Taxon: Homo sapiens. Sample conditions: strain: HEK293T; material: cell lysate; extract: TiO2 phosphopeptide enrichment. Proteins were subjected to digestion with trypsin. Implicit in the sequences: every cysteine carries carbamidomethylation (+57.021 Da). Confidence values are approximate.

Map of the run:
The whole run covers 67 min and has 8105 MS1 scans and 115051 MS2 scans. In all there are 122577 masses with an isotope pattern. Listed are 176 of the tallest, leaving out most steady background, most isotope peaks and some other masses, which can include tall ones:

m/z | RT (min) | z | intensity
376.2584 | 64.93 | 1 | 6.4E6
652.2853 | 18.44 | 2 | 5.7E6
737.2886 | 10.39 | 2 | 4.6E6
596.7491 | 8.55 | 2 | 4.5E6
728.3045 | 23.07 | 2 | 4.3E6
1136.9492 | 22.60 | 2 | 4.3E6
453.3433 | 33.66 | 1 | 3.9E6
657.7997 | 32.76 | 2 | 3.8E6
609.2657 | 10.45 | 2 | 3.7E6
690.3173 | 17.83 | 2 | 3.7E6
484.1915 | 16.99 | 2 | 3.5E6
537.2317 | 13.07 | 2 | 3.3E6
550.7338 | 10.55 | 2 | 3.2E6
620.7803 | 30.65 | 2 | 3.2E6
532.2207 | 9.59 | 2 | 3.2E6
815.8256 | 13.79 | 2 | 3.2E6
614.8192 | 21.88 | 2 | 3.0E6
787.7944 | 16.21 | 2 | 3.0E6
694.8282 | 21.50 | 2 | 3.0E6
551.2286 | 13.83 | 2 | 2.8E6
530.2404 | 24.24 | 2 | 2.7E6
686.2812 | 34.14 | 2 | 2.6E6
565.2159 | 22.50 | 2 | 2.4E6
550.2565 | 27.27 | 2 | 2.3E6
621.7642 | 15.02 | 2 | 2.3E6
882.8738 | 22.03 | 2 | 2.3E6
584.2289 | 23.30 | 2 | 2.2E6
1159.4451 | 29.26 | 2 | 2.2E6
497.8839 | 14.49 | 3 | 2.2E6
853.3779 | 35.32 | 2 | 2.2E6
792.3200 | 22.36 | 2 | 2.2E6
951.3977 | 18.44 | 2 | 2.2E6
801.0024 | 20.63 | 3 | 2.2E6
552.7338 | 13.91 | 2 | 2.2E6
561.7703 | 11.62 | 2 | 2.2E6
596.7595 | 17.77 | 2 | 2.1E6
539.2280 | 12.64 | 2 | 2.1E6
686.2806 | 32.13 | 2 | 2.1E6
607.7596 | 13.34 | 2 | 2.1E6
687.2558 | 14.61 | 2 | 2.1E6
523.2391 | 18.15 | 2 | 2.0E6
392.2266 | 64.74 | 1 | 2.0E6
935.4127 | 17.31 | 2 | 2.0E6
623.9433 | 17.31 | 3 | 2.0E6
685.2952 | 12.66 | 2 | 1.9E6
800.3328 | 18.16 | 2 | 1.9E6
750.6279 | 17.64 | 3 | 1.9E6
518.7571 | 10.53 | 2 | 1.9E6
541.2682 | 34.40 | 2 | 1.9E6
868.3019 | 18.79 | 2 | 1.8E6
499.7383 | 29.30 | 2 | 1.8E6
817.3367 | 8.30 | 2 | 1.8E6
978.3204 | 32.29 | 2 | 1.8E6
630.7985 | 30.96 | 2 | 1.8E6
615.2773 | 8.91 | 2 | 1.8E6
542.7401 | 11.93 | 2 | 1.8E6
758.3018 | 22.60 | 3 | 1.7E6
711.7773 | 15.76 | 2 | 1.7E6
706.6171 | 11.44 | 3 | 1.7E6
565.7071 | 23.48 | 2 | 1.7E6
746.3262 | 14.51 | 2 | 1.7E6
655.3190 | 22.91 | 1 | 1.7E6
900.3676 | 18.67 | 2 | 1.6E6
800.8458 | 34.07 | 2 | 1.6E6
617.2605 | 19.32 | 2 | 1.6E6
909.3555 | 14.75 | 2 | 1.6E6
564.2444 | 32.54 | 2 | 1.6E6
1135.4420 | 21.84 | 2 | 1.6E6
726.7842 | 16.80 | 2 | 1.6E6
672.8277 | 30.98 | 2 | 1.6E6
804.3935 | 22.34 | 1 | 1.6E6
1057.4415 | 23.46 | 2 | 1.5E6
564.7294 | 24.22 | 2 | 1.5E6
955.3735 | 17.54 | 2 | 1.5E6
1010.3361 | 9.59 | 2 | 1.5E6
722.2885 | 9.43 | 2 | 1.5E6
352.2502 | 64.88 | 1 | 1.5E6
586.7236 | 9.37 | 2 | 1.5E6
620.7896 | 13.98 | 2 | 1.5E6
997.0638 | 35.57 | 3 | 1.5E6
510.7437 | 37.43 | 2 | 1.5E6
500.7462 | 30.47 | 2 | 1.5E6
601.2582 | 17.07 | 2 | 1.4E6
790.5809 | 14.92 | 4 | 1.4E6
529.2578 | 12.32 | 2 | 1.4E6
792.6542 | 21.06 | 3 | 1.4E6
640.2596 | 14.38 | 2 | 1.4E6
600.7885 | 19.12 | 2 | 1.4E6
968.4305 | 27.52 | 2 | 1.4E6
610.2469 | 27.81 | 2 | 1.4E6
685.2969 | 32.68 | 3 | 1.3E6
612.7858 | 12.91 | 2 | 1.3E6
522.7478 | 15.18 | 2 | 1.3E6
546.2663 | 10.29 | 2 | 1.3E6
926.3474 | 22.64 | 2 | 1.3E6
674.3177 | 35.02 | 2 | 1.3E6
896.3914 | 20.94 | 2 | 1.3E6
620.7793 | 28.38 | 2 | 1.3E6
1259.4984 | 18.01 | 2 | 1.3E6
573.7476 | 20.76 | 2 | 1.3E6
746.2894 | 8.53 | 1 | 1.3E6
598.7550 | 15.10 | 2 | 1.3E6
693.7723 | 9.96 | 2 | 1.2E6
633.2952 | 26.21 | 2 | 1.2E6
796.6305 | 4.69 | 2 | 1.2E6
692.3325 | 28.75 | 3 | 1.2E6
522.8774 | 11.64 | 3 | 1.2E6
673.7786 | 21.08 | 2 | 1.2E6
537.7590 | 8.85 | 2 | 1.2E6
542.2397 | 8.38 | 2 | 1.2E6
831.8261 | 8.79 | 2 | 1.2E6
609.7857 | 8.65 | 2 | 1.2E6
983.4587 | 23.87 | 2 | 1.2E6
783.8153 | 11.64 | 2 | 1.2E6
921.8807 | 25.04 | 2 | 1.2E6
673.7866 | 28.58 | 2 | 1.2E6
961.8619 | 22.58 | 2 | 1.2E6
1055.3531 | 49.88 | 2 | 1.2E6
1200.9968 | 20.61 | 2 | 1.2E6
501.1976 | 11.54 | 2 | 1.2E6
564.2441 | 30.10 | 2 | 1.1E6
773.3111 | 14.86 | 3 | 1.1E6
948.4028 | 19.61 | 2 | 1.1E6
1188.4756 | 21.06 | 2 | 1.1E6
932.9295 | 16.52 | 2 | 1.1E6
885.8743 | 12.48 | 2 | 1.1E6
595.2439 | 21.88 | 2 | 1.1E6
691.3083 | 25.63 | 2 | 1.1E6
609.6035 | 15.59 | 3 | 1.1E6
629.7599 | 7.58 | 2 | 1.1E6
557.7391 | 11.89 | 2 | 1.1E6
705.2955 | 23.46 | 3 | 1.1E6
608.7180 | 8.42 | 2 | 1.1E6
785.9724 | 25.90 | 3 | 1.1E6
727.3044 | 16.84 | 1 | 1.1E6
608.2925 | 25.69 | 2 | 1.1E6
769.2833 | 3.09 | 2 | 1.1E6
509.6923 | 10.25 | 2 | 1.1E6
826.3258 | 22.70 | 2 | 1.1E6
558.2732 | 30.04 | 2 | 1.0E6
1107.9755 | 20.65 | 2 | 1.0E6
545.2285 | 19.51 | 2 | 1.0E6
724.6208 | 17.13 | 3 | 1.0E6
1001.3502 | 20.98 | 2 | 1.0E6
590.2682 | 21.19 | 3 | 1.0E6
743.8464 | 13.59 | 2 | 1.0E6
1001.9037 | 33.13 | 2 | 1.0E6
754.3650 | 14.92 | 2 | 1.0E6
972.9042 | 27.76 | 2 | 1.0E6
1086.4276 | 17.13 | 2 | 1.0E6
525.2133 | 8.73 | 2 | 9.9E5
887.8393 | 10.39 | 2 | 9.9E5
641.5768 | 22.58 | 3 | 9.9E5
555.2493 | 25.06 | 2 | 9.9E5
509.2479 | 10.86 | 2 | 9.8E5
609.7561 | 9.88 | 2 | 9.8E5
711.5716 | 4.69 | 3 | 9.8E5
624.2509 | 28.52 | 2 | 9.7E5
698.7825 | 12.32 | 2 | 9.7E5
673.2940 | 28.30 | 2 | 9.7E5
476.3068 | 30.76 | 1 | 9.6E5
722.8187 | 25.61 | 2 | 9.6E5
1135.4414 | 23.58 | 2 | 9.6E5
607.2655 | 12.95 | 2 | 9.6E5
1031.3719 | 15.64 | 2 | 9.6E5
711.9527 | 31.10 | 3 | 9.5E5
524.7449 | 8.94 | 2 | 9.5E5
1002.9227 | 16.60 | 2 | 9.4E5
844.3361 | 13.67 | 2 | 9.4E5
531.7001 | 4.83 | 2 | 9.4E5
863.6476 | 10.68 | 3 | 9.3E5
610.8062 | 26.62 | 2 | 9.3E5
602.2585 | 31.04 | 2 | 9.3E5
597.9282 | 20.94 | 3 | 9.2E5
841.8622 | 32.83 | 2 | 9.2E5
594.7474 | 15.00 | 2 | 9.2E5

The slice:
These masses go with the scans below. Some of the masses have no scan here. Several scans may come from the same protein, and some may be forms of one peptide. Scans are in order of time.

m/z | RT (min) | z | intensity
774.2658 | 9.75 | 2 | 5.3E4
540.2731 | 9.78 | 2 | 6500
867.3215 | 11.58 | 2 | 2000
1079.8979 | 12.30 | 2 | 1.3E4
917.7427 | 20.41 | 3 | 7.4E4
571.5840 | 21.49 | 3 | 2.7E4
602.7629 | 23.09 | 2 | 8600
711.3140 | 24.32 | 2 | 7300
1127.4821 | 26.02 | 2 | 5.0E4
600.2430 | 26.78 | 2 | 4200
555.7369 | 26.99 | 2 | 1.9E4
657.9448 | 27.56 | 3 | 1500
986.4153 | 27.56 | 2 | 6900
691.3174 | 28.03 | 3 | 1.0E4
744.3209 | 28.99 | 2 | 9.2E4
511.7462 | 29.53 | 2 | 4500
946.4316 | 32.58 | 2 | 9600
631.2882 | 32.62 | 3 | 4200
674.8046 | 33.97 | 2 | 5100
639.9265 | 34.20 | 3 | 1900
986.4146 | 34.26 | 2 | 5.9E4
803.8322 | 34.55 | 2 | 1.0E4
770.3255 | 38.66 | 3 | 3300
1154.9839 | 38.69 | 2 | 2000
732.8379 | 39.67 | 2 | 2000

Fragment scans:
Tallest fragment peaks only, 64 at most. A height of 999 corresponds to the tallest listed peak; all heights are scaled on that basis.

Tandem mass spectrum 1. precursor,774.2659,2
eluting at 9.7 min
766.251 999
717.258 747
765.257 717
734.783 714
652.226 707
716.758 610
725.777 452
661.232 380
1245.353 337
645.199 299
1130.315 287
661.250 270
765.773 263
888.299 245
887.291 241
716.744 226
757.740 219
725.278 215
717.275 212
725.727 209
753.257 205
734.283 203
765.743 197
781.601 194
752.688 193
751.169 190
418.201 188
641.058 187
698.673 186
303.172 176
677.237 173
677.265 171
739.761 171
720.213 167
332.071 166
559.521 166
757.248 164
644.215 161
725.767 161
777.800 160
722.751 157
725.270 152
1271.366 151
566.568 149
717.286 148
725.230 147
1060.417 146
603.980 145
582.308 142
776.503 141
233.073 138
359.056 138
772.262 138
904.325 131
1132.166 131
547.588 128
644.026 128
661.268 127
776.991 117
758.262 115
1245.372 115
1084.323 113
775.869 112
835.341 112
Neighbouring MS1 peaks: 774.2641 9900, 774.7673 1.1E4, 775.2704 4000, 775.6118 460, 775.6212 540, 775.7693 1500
Putative peptide: DEY[+79.9663]RQDY[+79.9663]DAGR, very strong
Protein: Nuclear cap-binding protein subunit 2 (NCBP2, P52298)
Fragment ions:
303.172 y3
418.201 y4
644.215 b4
652.226 y9++
661.232 y5
716.744 y10++
725.278 prec-H3PO4++
758.262 y6-H2O
765.257 prec-H2O++
765.743 prec-NH3++
772.262 b5
887.291 b6
888.299 b6 M+1
904.325 y7
1060.417 y8
1130.315 b7
1245.353 b8

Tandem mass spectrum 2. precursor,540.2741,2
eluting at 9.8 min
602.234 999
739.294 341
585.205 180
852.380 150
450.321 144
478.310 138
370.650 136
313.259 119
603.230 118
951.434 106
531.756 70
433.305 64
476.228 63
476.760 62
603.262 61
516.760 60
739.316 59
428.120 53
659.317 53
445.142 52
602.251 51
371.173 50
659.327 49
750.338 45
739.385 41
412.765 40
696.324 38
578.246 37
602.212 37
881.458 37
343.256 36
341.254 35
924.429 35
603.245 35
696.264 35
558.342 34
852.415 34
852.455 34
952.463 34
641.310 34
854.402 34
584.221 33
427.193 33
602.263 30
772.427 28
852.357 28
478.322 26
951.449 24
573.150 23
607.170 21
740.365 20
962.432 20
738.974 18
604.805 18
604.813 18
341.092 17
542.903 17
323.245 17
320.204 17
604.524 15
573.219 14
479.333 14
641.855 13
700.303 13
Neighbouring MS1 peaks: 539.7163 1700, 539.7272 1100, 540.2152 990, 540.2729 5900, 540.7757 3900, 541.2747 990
Putative peptide: KVIHPY[+79.9663]SR, very strong
Protein: Translation machinery-associated protein 16 (TMA16, Q96EY4)
Fragment ions:
313.259 a3
323.245 b3-H2O
341.092 internal-PY[+79.9663]
341.254 b3
428.120 internal-PY[+79.9663]S
450.321 a4
476.228 y7++
478.310 b4
531.756 prec-NH3++
558.342 b5-NH3
584.221 y4-H2O
585.205 y4-NH3
602.234 y4
739.294 y5
852.380 y6
951.449 y7

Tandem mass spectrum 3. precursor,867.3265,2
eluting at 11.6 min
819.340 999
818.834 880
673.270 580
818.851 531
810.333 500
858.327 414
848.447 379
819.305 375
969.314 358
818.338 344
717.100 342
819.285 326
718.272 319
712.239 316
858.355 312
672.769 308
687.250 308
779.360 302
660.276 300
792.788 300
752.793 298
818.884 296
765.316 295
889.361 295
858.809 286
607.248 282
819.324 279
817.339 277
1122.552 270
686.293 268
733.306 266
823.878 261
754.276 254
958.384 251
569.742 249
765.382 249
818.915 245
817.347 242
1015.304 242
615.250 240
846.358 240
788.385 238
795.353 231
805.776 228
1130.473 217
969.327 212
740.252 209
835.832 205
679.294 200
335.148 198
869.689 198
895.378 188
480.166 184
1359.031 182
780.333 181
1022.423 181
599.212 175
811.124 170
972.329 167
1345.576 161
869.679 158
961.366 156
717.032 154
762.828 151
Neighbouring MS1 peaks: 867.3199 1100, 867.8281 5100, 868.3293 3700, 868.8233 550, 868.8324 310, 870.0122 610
Putative peptide: ISDS[+79.9663]NDQESANCDAK, moderate; alternatively IS[+79.9663]DSNDQESANCDAK, very weak
Too few site-determining ions to place the modification firmly.
Protein: General transcription factor 3C polypeptide 3 (GTF3C3, Q9Y5Q9)
Fragment ions (first sequence):
607.248 y5
660.276 y6-H2O
718.272 y13-H3PO4++
765.316 y7
818.338 prec-H3PO4++
858.327 prec-H2O++
858.809 prec-NH3++
958.384 b9-H3PO4
969.314 b8
1022.423 y9

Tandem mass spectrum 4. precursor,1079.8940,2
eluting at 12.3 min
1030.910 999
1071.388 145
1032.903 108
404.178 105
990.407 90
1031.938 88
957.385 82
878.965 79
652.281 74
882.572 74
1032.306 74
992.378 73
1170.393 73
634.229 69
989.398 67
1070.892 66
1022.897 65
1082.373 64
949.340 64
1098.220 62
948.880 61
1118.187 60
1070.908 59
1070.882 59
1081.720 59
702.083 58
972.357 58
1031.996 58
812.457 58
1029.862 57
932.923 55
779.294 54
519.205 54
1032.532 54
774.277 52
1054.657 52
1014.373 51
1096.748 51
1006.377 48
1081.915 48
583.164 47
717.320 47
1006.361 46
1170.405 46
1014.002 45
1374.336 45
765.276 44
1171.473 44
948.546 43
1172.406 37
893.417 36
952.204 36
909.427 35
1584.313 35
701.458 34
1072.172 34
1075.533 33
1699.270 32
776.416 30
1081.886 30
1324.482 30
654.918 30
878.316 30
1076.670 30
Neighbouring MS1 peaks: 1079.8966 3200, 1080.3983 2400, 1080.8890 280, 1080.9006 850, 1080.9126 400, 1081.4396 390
Putative peptide: SQIRS[+79.9663]RT[+79.9663]PS[+79.9663]ASNDDQQE, very weak; alternatively S[+79.9663]QIRSRT[+79.9663]PS[+79.9663]ASNDDQQE, very weak; alternatively S[+79.9663]QIRS[+79.9663]RTPS[+79.9663]ASNDDQQE, very weak; alternatively SQIRS[+79.9663]RT[+79.9663]PSAS[+79.9663]NDDQQE, very weak
Too few site-determining ions to place the modification firmly.
Protein: Small glutamine-rich tetratricopeptide repeat-containing protein alpha (SGTA, O43765), if the peptide is right
Fragment ions (first sequence):
404.178 y3
519.205 y4
634.229 y5
652.281 b5
878.316 b14++
957.385 b16-H3PO4++
972.357 y15++
989.398 b7
1006.377 b16++
1030.910 prec-H3PO4++
1070.892 prec-H2O++
1071.388 prec-NH3++
1170.393 y10
1324.482 b10

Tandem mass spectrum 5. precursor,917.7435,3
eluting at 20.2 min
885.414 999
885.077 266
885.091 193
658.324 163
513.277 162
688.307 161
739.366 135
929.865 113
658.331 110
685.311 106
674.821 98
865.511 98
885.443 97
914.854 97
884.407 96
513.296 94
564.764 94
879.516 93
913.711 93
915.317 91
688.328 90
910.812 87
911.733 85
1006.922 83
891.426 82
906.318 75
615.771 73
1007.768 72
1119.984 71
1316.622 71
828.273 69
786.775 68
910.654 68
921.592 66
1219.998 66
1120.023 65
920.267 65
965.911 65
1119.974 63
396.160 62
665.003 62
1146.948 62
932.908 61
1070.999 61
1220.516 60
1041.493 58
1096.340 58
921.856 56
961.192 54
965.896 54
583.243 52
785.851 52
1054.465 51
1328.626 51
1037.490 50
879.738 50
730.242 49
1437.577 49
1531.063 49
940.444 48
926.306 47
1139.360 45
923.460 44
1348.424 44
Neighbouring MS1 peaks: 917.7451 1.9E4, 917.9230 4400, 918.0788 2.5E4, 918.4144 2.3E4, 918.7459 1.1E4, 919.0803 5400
Putative peptide: RREEGPPPPSPDGASS[+79.9663]DAEPEPPSGR, very weak; alternatively RREEGPPPPSPDGAS[+79.9663]SDAEPEPPSGR, very weak
Too few site-determining ions to place the modification firmly.
Protein: Structural maintenance of chromosomes protein 4 (SMC4, Q9NTJ3), if the peptide is right
Fragment ions (first sequence):
513.277 y5
658.324 b12++
739.366 y7
885.077 prec-H3PO4+++
911.733 prec-H2O+++
1006.922 b19++
1054.465 y10
1119.974 b21++
1219.998 y24++

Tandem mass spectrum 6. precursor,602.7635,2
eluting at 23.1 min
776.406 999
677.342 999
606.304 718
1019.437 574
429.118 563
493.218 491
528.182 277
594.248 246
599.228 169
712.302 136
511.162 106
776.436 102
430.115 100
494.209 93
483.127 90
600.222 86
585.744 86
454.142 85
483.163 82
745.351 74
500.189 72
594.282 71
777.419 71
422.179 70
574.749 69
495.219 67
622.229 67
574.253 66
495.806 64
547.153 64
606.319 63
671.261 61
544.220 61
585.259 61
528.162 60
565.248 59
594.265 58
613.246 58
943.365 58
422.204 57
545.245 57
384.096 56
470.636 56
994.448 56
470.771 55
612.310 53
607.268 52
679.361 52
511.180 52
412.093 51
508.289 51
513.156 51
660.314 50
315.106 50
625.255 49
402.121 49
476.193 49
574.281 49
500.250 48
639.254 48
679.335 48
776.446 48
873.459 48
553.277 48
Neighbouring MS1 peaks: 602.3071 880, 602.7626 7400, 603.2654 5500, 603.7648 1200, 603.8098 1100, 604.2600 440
Putative peptide: GQY[+79.9663]VALACSR, very strong
Protein: Nucleolar protein 9 (NOP9, Q86U38)
Fragment ions:
412.093 b3-NH3
422.179 y3
429.118 b3
476.193 y4-NH3
493.218 y4
500.189 a4
511.162 b4-NH3
528.182 b4
565.248 y9-H2O++
574.253 y9++
574.749 y9++ M+1
594.248 prec-NH3++
599.228 b5
606.304 y5
660.314 y6-NH3
677.342 y6
712.302 b6
776.406 y7
943.365 b8
1019.437 y8

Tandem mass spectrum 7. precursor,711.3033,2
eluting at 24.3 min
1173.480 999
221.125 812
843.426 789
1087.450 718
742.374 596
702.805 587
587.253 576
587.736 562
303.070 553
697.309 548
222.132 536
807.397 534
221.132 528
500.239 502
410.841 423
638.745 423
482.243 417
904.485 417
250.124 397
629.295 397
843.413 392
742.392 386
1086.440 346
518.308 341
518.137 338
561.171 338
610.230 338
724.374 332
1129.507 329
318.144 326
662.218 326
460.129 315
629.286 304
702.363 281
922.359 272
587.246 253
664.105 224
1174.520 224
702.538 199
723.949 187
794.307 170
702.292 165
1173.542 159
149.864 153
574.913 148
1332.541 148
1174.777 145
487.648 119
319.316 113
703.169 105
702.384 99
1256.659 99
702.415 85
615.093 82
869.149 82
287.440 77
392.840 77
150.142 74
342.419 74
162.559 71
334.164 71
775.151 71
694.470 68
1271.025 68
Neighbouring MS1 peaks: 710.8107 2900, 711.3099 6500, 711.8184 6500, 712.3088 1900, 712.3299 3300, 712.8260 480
Putative peptide: TFSY[+79.9663]TLEDHTK, very strong
Protein: Kelch-like ECH-associated protein 1 (KEAP1, Q14145)
Fragment ions:
221.125 a2
318.144 b3-H2O
482.243 y4-H2O
500.239 y4
561.171 b4-H2O
587.246 y9++
587.736 b9++
629.286 y5
662.218 b5-H2O
702.292 prec-H2O++
724.374 y6-H2O
742.374 y6
843.426 y7
922.359 b7
1086.440 y8
1173.480 y9

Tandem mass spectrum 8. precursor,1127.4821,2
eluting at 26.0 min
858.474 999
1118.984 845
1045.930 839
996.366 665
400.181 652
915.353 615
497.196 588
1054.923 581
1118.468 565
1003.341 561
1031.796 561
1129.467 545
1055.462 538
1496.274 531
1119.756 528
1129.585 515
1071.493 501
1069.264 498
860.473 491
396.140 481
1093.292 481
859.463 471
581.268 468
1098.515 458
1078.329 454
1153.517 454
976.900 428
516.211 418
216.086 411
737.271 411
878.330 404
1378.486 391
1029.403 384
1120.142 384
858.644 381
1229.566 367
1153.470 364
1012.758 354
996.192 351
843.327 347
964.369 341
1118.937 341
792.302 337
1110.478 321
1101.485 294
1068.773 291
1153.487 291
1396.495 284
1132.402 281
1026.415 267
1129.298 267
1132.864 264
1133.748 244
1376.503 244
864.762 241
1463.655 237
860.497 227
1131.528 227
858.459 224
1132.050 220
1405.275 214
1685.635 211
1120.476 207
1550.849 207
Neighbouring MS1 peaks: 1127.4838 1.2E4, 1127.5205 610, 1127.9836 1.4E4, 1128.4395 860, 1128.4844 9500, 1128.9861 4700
Putative peptide: GSSSVDEESFQY[+79.9663]PSQQATVK, strong
Protein: HMG domain-containing protein 4 (HMGXB4, Q9UGU5)
Fragment ions:
400.181 b5-H2O
858.474 y8
878.330 b9
1055.462 y18++
1101.485 y9
1118.468 prec-H2O++
1118.984 prec-NH3++
1153.470 b11
1229.566 y10
1378.486 b12-H2O
1396.495 b12
1463.655 y12

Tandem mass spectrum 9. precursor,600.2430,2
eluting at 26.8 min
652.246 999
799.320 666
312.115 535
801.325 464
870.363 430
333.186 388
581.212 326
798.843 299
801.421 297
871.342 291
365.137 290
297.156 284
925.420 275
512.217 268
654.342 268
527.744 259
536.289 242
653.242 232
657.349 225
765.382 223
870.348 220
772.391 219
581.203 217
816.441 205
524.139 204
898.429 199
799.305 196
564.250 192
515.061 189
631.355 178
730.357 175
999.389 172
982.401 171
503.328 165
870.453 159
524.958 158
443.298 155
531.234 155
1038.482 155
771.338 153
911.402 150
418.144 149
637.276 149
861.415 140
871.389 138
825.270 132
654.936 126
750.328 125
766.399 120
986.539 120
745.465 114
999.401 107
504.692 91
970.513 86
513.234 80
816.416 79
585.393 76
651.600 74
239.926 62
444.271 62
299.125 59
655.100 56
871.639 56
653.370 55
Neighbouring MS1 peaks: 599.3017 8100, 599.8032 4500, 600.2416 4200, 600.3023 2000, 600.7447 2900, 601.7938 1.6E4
Putative peptide: EAEAFAYY[+79.9663]R, strong; alternatively EAEAFAY[+79.9663]YR, very weak
Too few site-determining ions to place the modification firmly.
Protein: MAX gene-associated protein (MGA, Q8IWI9)
Fragment ions (first sequence):
312.115 b3-H2O
418.144 y2
581.212 y3
652.246 y4
799.320 y5
870.348 y6
999.401 y7

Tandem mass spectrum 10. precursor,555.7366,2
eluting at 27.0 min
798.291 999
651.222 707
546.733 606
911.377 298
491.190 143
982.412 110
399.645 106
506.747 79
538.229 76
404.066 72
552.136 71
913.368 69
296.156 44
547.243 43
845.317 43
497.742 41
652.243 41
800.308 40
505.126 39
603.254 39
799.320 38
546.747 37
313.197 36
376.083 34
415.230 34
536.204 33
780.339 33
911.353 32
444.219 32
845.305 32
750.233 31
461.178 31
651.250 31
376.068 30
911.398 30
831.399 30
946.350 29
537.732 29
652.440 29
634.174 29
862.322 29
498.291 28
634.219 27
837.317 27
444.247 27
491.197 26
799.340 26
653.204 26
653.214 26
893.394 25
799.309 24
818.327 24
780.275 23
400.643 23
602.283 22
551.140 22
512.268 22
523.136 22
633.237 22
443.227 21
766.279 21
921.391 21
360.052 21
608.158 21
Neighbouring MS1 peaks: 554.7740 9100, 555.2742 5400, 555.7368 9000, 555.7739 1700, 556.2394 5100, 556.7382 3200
Putative peptide: QAIFCY[+79.9663]TK, very strong
Protein: General transcription factor 3C polypeptide 3 (GTF3C3, Q9Y5Q9)
Fragment ions:
399.645 y5++
404.066 internal-CY[+79.9663]
443.227 b4-NH3
491.190 y3
506.747 prec-H3PO4++
546.733 prec-H2O++
551.140 internal-FCY[+79.9663]
602.283 b5-H2O
651.222 y4
780.275 y5-H2O
798.291 y5
845.305 b6-H2O
911.377 y6
946.350 b7-H2O
982.412 y7

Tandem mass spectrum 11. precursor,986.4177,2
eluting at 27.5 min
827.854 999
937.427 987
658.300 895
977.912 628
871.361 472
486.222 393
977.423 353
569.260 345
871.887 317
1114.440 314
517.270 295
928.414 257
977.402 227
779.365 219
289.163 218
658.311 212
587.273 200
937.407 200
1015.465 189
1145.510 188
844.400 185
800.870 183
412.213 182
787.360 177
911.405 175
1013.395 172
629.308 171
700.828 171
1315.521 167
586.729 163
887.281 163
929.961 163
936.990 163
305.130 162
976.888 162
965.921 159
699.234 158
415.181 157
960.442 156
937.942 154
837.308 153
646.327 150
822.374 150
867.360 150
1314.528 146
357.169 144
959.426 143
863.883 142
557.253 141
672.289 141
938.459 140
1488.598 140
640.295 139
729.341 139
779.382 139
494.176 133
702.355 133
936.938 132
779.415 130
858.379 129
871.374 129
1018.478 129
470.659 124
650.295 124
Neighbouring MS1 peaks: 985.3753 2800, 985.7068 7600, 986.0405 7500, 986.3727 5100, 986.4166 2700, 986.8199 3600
Putative peptide: TESPATAAETAS[+79.9663]EELDNR, very strong
Protein: Structural maintenance of chromosomes protein 4 (SMC4, Q9NTJ3)
Fragment ions:
289.163 y2
415.181 b4
486.222 b5
517.270 y4
569.260 b6-H2O
587.273 b6
640.295 b7-H2O
646.327 y5
658.300 b7
729.341 b8
822.374 y16-H3PO4++
827.854 y15++
858.379 b9
871.361 y16++
937.427 prec-H3PO4++
959.426 b10
977.402 prec-H2O++
977.912 prec-NH3++
1013.395 y8
1114.440 y9
1145.510 y10-H3PO4
1314.528 y11
1315.521 y11 M+1

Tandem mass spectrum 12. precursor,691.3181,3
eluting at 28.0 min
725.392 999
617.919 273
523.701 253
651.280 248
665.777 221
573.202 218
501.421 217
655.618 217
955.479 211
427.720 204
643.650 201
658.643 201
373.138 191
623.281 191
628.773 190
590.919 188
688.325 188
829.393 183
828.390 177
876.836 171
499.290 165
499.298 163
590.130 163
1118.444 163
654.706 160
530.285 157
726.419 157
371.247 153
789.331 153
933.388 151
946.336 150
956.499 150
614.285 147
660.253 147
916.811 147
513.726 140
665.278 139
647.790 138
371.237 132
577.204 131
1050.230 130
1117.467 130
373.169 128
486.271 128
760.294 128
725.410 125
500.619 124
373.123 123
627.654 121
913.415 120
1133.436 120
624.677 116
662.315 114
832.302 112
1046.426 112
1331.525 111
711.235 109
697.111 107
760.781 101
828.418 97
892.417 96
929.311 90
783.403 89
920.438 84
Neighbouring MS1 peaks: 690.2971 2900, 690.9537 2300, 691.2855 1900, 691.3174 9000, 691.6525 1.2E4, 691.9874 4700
Putative peptide: KLEY[+79.9663]TICETEPEQPVR, strong
Protein: MAX gene-associated protein (MGA, Q8IWI9)
Fragment ions:
371.237 y3
427.720 y7++
499.298 y4
665.278 b10-H2O++
665.777 b10-NH3++
725.392 y6
828.390 b6
829.393 b6 M+1
955.479 y8
1117.467 b8

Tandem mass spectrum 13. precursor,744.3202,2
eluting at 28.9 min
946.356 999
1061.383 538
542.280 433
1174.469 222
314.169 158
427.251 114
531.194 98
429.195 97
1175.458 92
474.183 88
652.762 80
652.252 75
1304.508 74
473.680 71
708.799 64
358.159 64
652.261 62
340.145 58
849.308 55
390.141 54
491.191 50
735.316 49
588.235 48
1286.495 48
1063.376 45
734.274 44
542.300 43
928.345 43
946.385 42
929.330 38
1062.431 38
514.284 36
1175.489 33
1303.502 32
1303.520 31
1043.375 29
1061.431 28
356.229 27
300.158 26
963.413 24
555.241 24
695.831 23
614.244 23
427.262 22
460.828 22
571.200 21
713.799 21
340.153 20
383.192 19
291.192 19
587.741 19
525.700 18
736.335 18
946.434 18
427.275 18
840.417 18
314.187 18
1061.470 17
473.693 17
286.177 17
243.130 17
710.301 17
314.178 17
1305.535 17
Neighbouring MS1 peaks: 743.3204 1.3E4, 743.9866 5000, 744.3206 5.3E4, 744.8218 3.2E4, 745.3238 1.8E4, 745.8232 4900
Putative peptide: ALELDPDNETY[+79.9663]K, very strong
Protein: Small glutamine-rich tetratricopeptide repeat-containing protein alpha (SGTA, O43765)
Fragment ions:
286.177 a3
314.169 b3
340.153 internal-ELD-H2O
358.159 internal-ELD
390.141 y2
427.251 b4
473.680 y7++
491.191 y3
514.284 a5
531.194 y8++
542.280 b5
587.741 y9++
652.261 y10++
652.762 y10++ M+1
708.799 y11++
734.274 y5
735.316 prec-H2O++
849.308 y6
928.345 y7-H2O
929.330 y7-NH3
946.356 y7
1043.375 y8-H2O
1061.383 y8
1174.469 y9
1286.495 y10-NH3
1303.502 y10

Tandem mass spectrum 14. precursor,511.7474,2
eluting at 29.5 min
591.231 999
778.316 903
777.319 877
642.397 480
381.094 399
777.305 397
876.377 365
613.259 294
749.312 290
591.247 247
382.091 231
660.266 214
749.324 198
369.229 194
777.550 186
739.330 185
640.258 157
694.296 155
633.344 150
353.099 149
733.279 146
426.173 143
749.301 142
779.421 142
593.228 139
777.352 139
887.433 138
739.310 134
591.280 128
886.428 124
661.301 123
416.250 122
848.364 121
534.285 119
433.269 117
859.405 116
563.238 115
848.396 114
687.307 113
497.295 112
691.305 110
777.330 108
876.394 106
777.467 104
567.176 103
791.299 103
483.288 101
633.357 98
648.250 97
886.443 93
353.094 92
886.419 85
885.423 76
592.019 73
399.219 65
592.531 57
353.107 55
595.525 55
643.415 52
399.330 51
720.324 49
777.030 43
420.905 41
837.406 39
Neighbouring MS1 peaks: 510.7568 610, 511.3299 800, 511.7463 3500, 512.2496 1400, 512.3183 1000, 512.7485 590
Putative peptide: HY[+79.9663]PLWVK, very strong
Protein: MAX gene-associated protein (MGA, Q8IWI9)
Fragment ions:
353.099 a2
381.094 b2
563.238 a4
591.231 b4
642.397 y5
749.312 a5
777.305 b5
876.377 b6
885.423 y6
886.419 y6 M+1

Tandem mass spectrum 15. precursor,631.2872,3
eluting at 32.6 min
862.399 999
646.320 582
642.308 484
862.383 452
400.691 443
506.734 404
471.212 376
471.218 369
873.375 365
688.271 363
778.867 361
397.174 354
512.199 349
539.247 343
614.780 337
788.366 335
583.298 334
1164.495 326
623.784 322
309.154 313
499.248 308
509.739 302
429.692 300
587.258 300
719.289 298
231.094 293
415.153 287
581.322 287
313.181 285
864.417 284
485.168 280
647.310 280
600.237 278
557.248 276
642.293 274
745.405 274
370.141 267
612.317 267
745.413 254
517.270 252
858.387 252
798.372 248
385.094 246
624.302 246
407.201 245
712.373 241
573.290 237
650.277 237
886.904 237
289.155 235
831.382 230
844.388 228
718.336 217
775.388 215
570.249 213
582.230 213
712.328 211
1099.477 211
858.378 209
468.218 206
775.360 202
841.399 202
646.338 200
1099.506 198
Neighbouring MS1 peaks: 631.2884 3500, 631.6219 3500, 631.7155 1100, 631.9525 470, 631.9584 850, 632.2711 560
Against scan 11, the neutral mass is about 79.98 Da lighter. Recurring here: scan 11's b6, b9, y4 and y5. Moved by the same mass, divided by the ion's charge: scan 11's y16++ to 831.382.
Putative peptide: TESPATAAETASEELDNR, strong
Protein: Structural maintenance of chromosomes protein 4 (SMC4, Q9NTJ3)
Fragment ions:
231.094 b2
397.174 b4-H2O
517.270 y4
587.258 b6
646.320 y5
775.360 y6
778.867 y15-H2O++
831.382 y16++
844.388 y7-H2O
858.387 b9
862.383 y7
886.904 y17-H2O++
1099.477 b12-H2O

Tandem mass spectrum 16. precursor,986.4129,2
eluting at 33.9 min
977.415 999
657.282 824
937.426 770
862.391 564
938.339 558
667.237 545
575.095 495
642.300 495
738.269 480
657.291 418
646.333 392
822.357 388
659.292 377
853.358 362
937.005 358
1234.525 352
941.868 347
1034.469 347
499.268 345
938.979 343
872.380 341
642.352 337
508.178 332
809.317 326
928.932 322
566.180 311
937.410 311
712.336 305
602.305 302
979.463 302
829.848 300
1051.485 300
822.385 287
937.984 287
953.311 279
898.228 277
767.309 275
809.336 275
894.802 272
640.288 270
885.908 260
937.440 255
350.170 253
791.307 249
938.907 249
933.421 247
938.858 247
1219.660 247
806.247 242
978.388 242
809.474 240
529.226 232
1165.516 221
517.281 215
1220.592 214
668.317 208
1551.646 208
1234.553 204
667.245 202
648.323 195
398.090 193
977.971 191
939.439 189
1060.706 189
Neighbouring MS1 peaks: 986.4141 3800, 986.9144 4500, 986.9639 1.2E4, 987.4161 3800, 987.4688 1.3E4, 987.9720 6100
Compared with scan 15, the neutral mass is about 79.97 Da heavier. Recurring here: that scan's y4 and y7. Shifted by that mass: scan 15's b6 to 667.237, b9 to 938.339.
Putative peptide: TES[+79.9663]PATAAETASEELDNR, moderate; alternatively TESPAT[+79.9663]AAETASEELDNR, very weak; alternatively T[+79.9663]ESPATAAETASEELDNR, very weak
Too few site-determining ions to place the modification firmly.
Protein: Structural maintenance of chromosomes protein 4 (SMC4, Q9NTJ3)
Fragment ions (first sequence):
398.090 b3
499.268 y4-H2O
517.281 y4
566.180 b5
640.288 b7-H3PO4
667.237 b6
738.269 b7
791.307 b8-H2O
809.317 b8
822.385 y16-H3PO4++
862.391 y7
933.421 y8
937.426 prec-H3PO4++
938.339 b9
977.415 prec-H2O++
1034.469 y9
1234.553 y11

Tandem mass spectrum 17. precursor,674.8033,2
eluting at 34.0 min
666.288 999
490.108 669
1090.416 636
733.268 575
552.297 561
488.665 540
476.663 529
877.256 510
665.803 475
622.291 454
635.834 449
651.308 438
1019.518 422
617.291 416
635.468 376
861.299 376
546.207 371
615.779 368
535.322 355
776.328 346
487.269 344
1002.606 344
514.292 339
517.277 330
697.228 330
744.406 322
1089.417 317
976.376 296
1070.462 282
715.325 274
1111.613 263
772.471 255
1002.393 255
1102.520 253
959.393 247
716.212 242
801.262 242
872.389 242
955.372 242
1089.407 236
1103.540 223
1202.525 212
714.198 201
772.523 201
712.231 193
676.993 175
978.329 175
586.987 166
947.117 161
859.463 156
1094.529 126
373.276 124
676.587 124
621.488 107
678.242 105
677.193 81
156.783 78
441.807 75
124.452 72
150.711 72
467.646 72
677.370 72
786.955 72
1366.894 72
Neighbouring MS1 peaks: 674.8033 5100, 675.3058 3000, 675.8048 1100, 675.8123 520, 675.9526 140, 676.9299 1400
Putative peptide: DMY[+79.9663]SHYVLLK, very strong
Protein: Mid1-interacting protein 1 (MID1IP1, Q9NPA3)
Fragment ions:
373.276 y3
488.665 b7++
490.108 b3
617.291 y9++
665.803 prec-H2O++
666.288 prec-NH3++
714.198 b5
772.471 y6
877.256 b6
1089.407 b8
1102.520 y8

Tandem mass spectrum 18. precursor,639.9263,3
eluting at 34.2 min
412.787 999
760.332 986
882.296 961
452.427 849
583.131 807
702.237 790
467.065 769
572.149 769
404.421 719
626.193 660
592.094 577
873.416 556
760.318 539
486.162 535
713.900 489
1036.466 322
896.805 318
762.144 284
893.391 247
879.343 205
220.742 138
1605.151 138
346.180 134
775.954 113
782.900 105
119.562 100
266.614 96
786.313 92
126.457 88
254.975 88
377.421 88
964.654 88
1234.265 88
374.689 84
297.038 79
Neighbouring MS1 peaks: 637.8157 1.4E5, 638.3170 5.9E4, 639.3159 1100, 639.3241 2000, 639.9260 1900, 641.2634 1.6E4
Putative peptide: NHVCQY[+79.9663]YIY[+79.9663]ELQK, strong
Protein: Structural maintenance of chromosomes protein 4 (SMC4, Q9NTJ3)
Fragment ions:
486.162 internal-IY[+79.9663]E
760.332 y5
873.416 y6
882.296 b6
1036.466 y7

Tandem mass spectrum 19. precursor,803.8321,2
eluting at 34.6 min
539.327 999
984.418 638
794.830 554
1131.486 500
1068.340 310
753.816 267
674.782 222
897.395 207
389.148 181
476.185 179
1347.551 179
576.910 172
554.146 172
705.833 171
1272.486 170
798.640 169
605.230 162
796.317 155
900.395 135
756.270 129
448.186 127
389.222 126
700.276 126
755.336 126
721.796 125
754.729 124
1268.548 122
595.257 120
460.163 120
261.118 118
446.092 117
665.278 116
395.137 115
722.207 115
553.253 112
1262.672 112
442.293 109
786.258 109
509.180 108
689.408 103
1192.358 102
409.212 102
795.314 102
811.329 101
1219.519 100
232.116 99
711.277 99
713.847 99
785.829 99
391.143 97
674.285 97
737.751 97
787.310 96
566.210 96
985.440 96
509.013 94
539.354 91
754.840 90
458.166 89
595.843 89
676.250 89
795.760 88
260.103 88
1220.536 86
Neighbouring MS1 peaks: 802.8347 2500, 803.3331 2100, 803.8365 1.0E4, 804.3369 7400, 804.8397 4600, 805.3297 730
Putative peptide: CVESFSDY[+79.9663]PPLGR, very strong
Protein: Elongation factor 1-alpha 1 (EEF1A1, P68104) (or a close relative)
Fragment ions:
232.116 a2
260.103 b2
389.148 b3
446.092 internal-SDY[+79.9663]
448.186 a4
458.166 b4-H2O
476.185 b4
539.327 y5
605.230 b5-H2O
665.278 y11-H2O++
674.285 y11++
754.840 prec-H3PO4++
755.336 prec-H3PO4++ M+1
794.830 prec-H2O++
795.314 prec-NH3++
897.395 y7
984.418 y8
1068.340 b8
1131.486 y9
1347.551 y11

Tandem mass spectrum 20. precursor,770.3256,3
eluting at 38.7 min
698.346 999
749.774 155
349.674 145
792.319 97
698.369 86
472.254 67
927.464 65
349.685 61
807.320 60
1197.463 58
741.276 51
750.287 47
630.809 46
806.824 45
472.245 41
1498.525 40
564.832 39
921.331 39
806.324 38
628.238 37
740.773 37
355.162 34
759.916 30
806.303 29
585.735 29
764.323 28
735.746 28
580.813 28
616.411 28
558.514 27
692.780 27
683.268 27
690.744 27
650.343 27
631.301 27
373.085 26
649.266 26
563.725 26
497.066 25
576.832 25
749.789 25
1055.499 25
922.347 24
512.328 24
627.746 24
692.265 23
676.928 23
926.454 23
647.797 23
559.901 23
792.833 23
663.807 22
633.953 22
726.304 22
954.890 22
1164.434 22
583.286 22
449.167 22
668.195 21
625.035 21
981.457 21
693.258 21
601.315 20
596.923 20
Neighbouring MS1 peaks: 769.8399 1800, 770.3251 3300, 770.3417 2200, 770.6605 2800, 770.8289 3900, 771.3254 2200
Putative peptide: KEDGTFY[+79.9663]EFGEDIPEAPER, strong
Protein: Asparagine--tRNA ligase, cytoplasmic (NARS1, O43776)
Fragment ions:
349.674 y6++
355.162 b3-H2O
449.167 internal-FGED
472.254 y4
583.286 y5-H2O
627.746 b10++
683.268 b11-H2O++
692.265 b11++
698.346 y6
740.773 b12-H2O++
741.276 b12-H2O++ M+1
749.774 b12++
764.323 prec-H2O+++
806.324 b13++
806.824 b13++ M+1
807.320 y13-H2O++
921.331 b7
926.454 y8
954.890 b16++
1055.499 y9
1197.463 b9
1498.525 b12

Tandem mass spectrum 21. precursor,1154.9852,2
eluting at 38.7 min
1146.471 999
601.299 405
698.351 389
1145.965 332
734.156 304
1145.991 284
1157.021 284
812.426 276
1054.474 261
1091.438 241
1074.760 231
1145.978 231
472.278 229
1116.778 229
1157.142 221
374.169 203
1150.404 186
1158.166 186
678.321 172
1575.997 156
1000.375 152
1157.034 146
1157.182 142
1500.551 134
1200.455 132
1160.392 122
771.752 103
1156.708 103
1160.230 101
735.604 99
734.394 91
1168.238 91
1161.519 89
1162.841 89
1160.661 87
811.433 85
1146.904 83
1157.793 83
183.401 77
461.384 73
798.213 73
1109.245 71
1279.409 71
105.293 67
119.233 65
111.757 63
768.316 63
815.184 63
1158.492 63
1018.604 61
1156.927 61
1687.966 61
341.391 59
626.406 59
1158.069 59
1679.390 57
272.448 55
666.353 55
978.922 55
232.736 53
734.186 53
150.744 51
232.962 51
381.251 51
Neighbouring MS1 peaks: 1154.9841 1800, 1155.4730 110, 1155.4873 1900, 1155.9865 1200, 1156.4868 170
Putative peptide: KEDGTFY[+79.9663]EFGEDIPEAPER, weak
Protein: Asparagine--tRNA ligase, cytoplasmic (NARS1, O43776), if the peptide is right
Fragment ions:
601.299 y5
678.321 b6
698.351 y6
811.433 y7
1145.978 prec-H2O++
1146.471 prec-NH3++

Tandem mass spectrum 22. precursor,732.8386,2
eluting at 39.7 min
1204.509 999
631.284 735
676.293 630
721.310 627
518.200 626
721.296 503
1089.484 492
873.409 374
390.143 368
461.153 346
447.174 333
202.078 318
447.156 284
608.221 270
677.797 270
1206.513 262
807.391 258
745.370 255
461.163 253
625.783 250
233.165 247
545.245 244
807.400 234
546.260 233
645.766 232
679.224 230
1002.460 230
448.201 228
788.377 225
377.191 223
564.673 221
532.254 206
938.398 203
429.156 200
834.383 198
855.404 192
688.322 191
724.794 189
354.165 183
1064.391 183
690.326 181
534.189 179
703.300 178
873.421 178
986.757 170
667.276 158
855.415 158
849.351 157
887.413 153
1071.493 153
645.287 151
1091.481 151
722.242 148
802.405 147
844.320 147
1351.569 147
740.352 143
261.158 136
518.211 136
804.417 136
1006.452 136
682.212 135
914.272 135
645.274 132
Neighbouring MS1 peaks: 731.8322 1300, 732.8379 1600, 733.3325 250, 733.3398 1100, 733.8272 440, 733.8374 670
Putative peptide: IFDSEEILAGY[+79.9663]K, very strong
Protein: Asparagine--tRNA ligase, cytoplasmic (NARS1, O43776)
Fragment ions:
233.165 a2
261.158 b2
390.143 y2
447.156 y3
461.153 internal-DSEE
518.200 y4
545.245 y9++
631.284 y5
676.293 y11++
703.300 b6-H2O
721.310 b6
834.383 b7
855.404 y7-H2O
873.409 y7
1002.460 y8
1089.484 y9
1204.509 y10
1351.569 y11

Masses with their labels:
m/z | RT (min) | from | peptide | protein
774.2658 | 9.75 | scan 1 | DEY[+79.9663]RQDY[+79.9663]DAGR | NCBP2
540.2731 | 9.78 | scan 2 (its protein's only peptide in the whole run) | KVIHPY[+79.9663]SR | TMA16 (rests on one peptide)
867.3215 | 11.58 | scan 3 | ISDS[+79.9663]NDQESANCDAK (site uncertain) | GTF3C3
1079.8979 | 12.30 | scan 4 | SQIRS[+79.9663]RT[+79.9663]PS[+79.9663]ASNDDQQE (only a guess) | SGTA, if the peptide is right
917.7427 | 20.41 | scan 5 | RREEGPPPPSPDGASS[+79.9663]DAEPEPPSGR (only a guess) | SMC4, if the peptide is right
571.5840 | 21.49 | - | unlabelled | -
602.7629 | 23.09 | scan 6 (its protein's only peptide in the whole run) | GQY[+79.9663]VALACSR | NOP9 (rests on one peptide)
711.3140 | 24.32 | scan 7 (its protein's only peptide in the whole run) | TFSY[+79.9663]TLEDHTK | KEAP1 (rests on one peptide)
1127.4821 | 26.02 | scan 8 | GSSSVDEESFQY[+79.9663]PSQQATVK | HMGXB4
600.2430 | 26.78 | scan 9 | EAEAFAYY[+79.9663]R (site uncertain) | MGA
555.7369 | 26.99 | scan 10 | QAIFCY[+79.9663]TK | GTF3C3
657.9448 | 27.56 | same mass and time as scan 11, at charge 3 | TESPATAAETAS[+79.9663]EELDNR | SMC4
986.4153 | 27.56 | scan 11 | TESPATAAETAS[+79.9663]EELDNR | SMC4
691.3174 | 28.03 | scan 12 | KLEY[+79.9663]TICETEPEQPVR | MGA
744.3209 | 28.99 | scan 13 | ALELDPDNETY[+79.9663]K | SGTA
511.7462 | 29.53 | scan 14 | HY[+79.9663]PLWVK | MGA
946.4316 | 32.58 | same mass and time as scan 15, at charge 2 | TESPATAAETASEELDNR | SMC4
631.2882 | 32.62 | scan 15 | TESPATAAETASEELDNR | SMC4
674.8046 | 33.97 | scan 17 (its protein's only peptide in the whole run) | DMY[+79.9663]SHYVLLK | MID1IP1 (rests on one peptide)
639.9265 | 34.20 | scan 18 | NHVCQY[+79.9663]YIY[+79.9663]ELQK | SMC4
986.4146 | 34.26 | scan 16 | TES[+79.9663]PATAAETASEELDNR (site uncertain) | SMC4
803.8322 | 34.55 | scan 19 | CVESFSDY[+79.9663]PPLGR | EEF1A1 (or a close relative)
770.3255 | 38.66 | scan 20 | KEDGTFY[+79.9663]EFGEDIPEAPER | NARS1
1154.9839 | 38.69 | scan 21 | KEDGTFY[+79.9663]EFGEDIPEAPER (uncertain) | NARS1, if the peptide is right
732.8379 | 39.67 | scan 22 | IFDSEEILAGY[+79.9663]K | NARS1

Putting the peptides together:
- Scans 3 and 10: 2 peptides of General transcription factor 3C polypeptide 3 (GTF3C3, Q9Y5Q9). These scans cover residues 235-242 and 596-610 of its 886 residues.
- Scans 9, 12 and 14: 3 peptides of MAX gene-associated protein (MGA, Q8IWI9). These scans cover residues 1140-1162 and 2417-2425 of its 3065 residues.
- Scans 11, 15, 16 and 18: 2 peptides of Structural maintenance of chromosomes protein 4 (SMC4, Q9NTJ3). These scans cover residues 39-56 and 320-332 of its 1288 residues. Scan 5 may belong here too.
- Scans 20 and 22: 2 peptides of Asparagine--tRNA ligase, cytoplasmic (NARS1, O43776). These scans cover residues 407-425 and 479-490 of its 548 residues. Scan 21 may belong here too.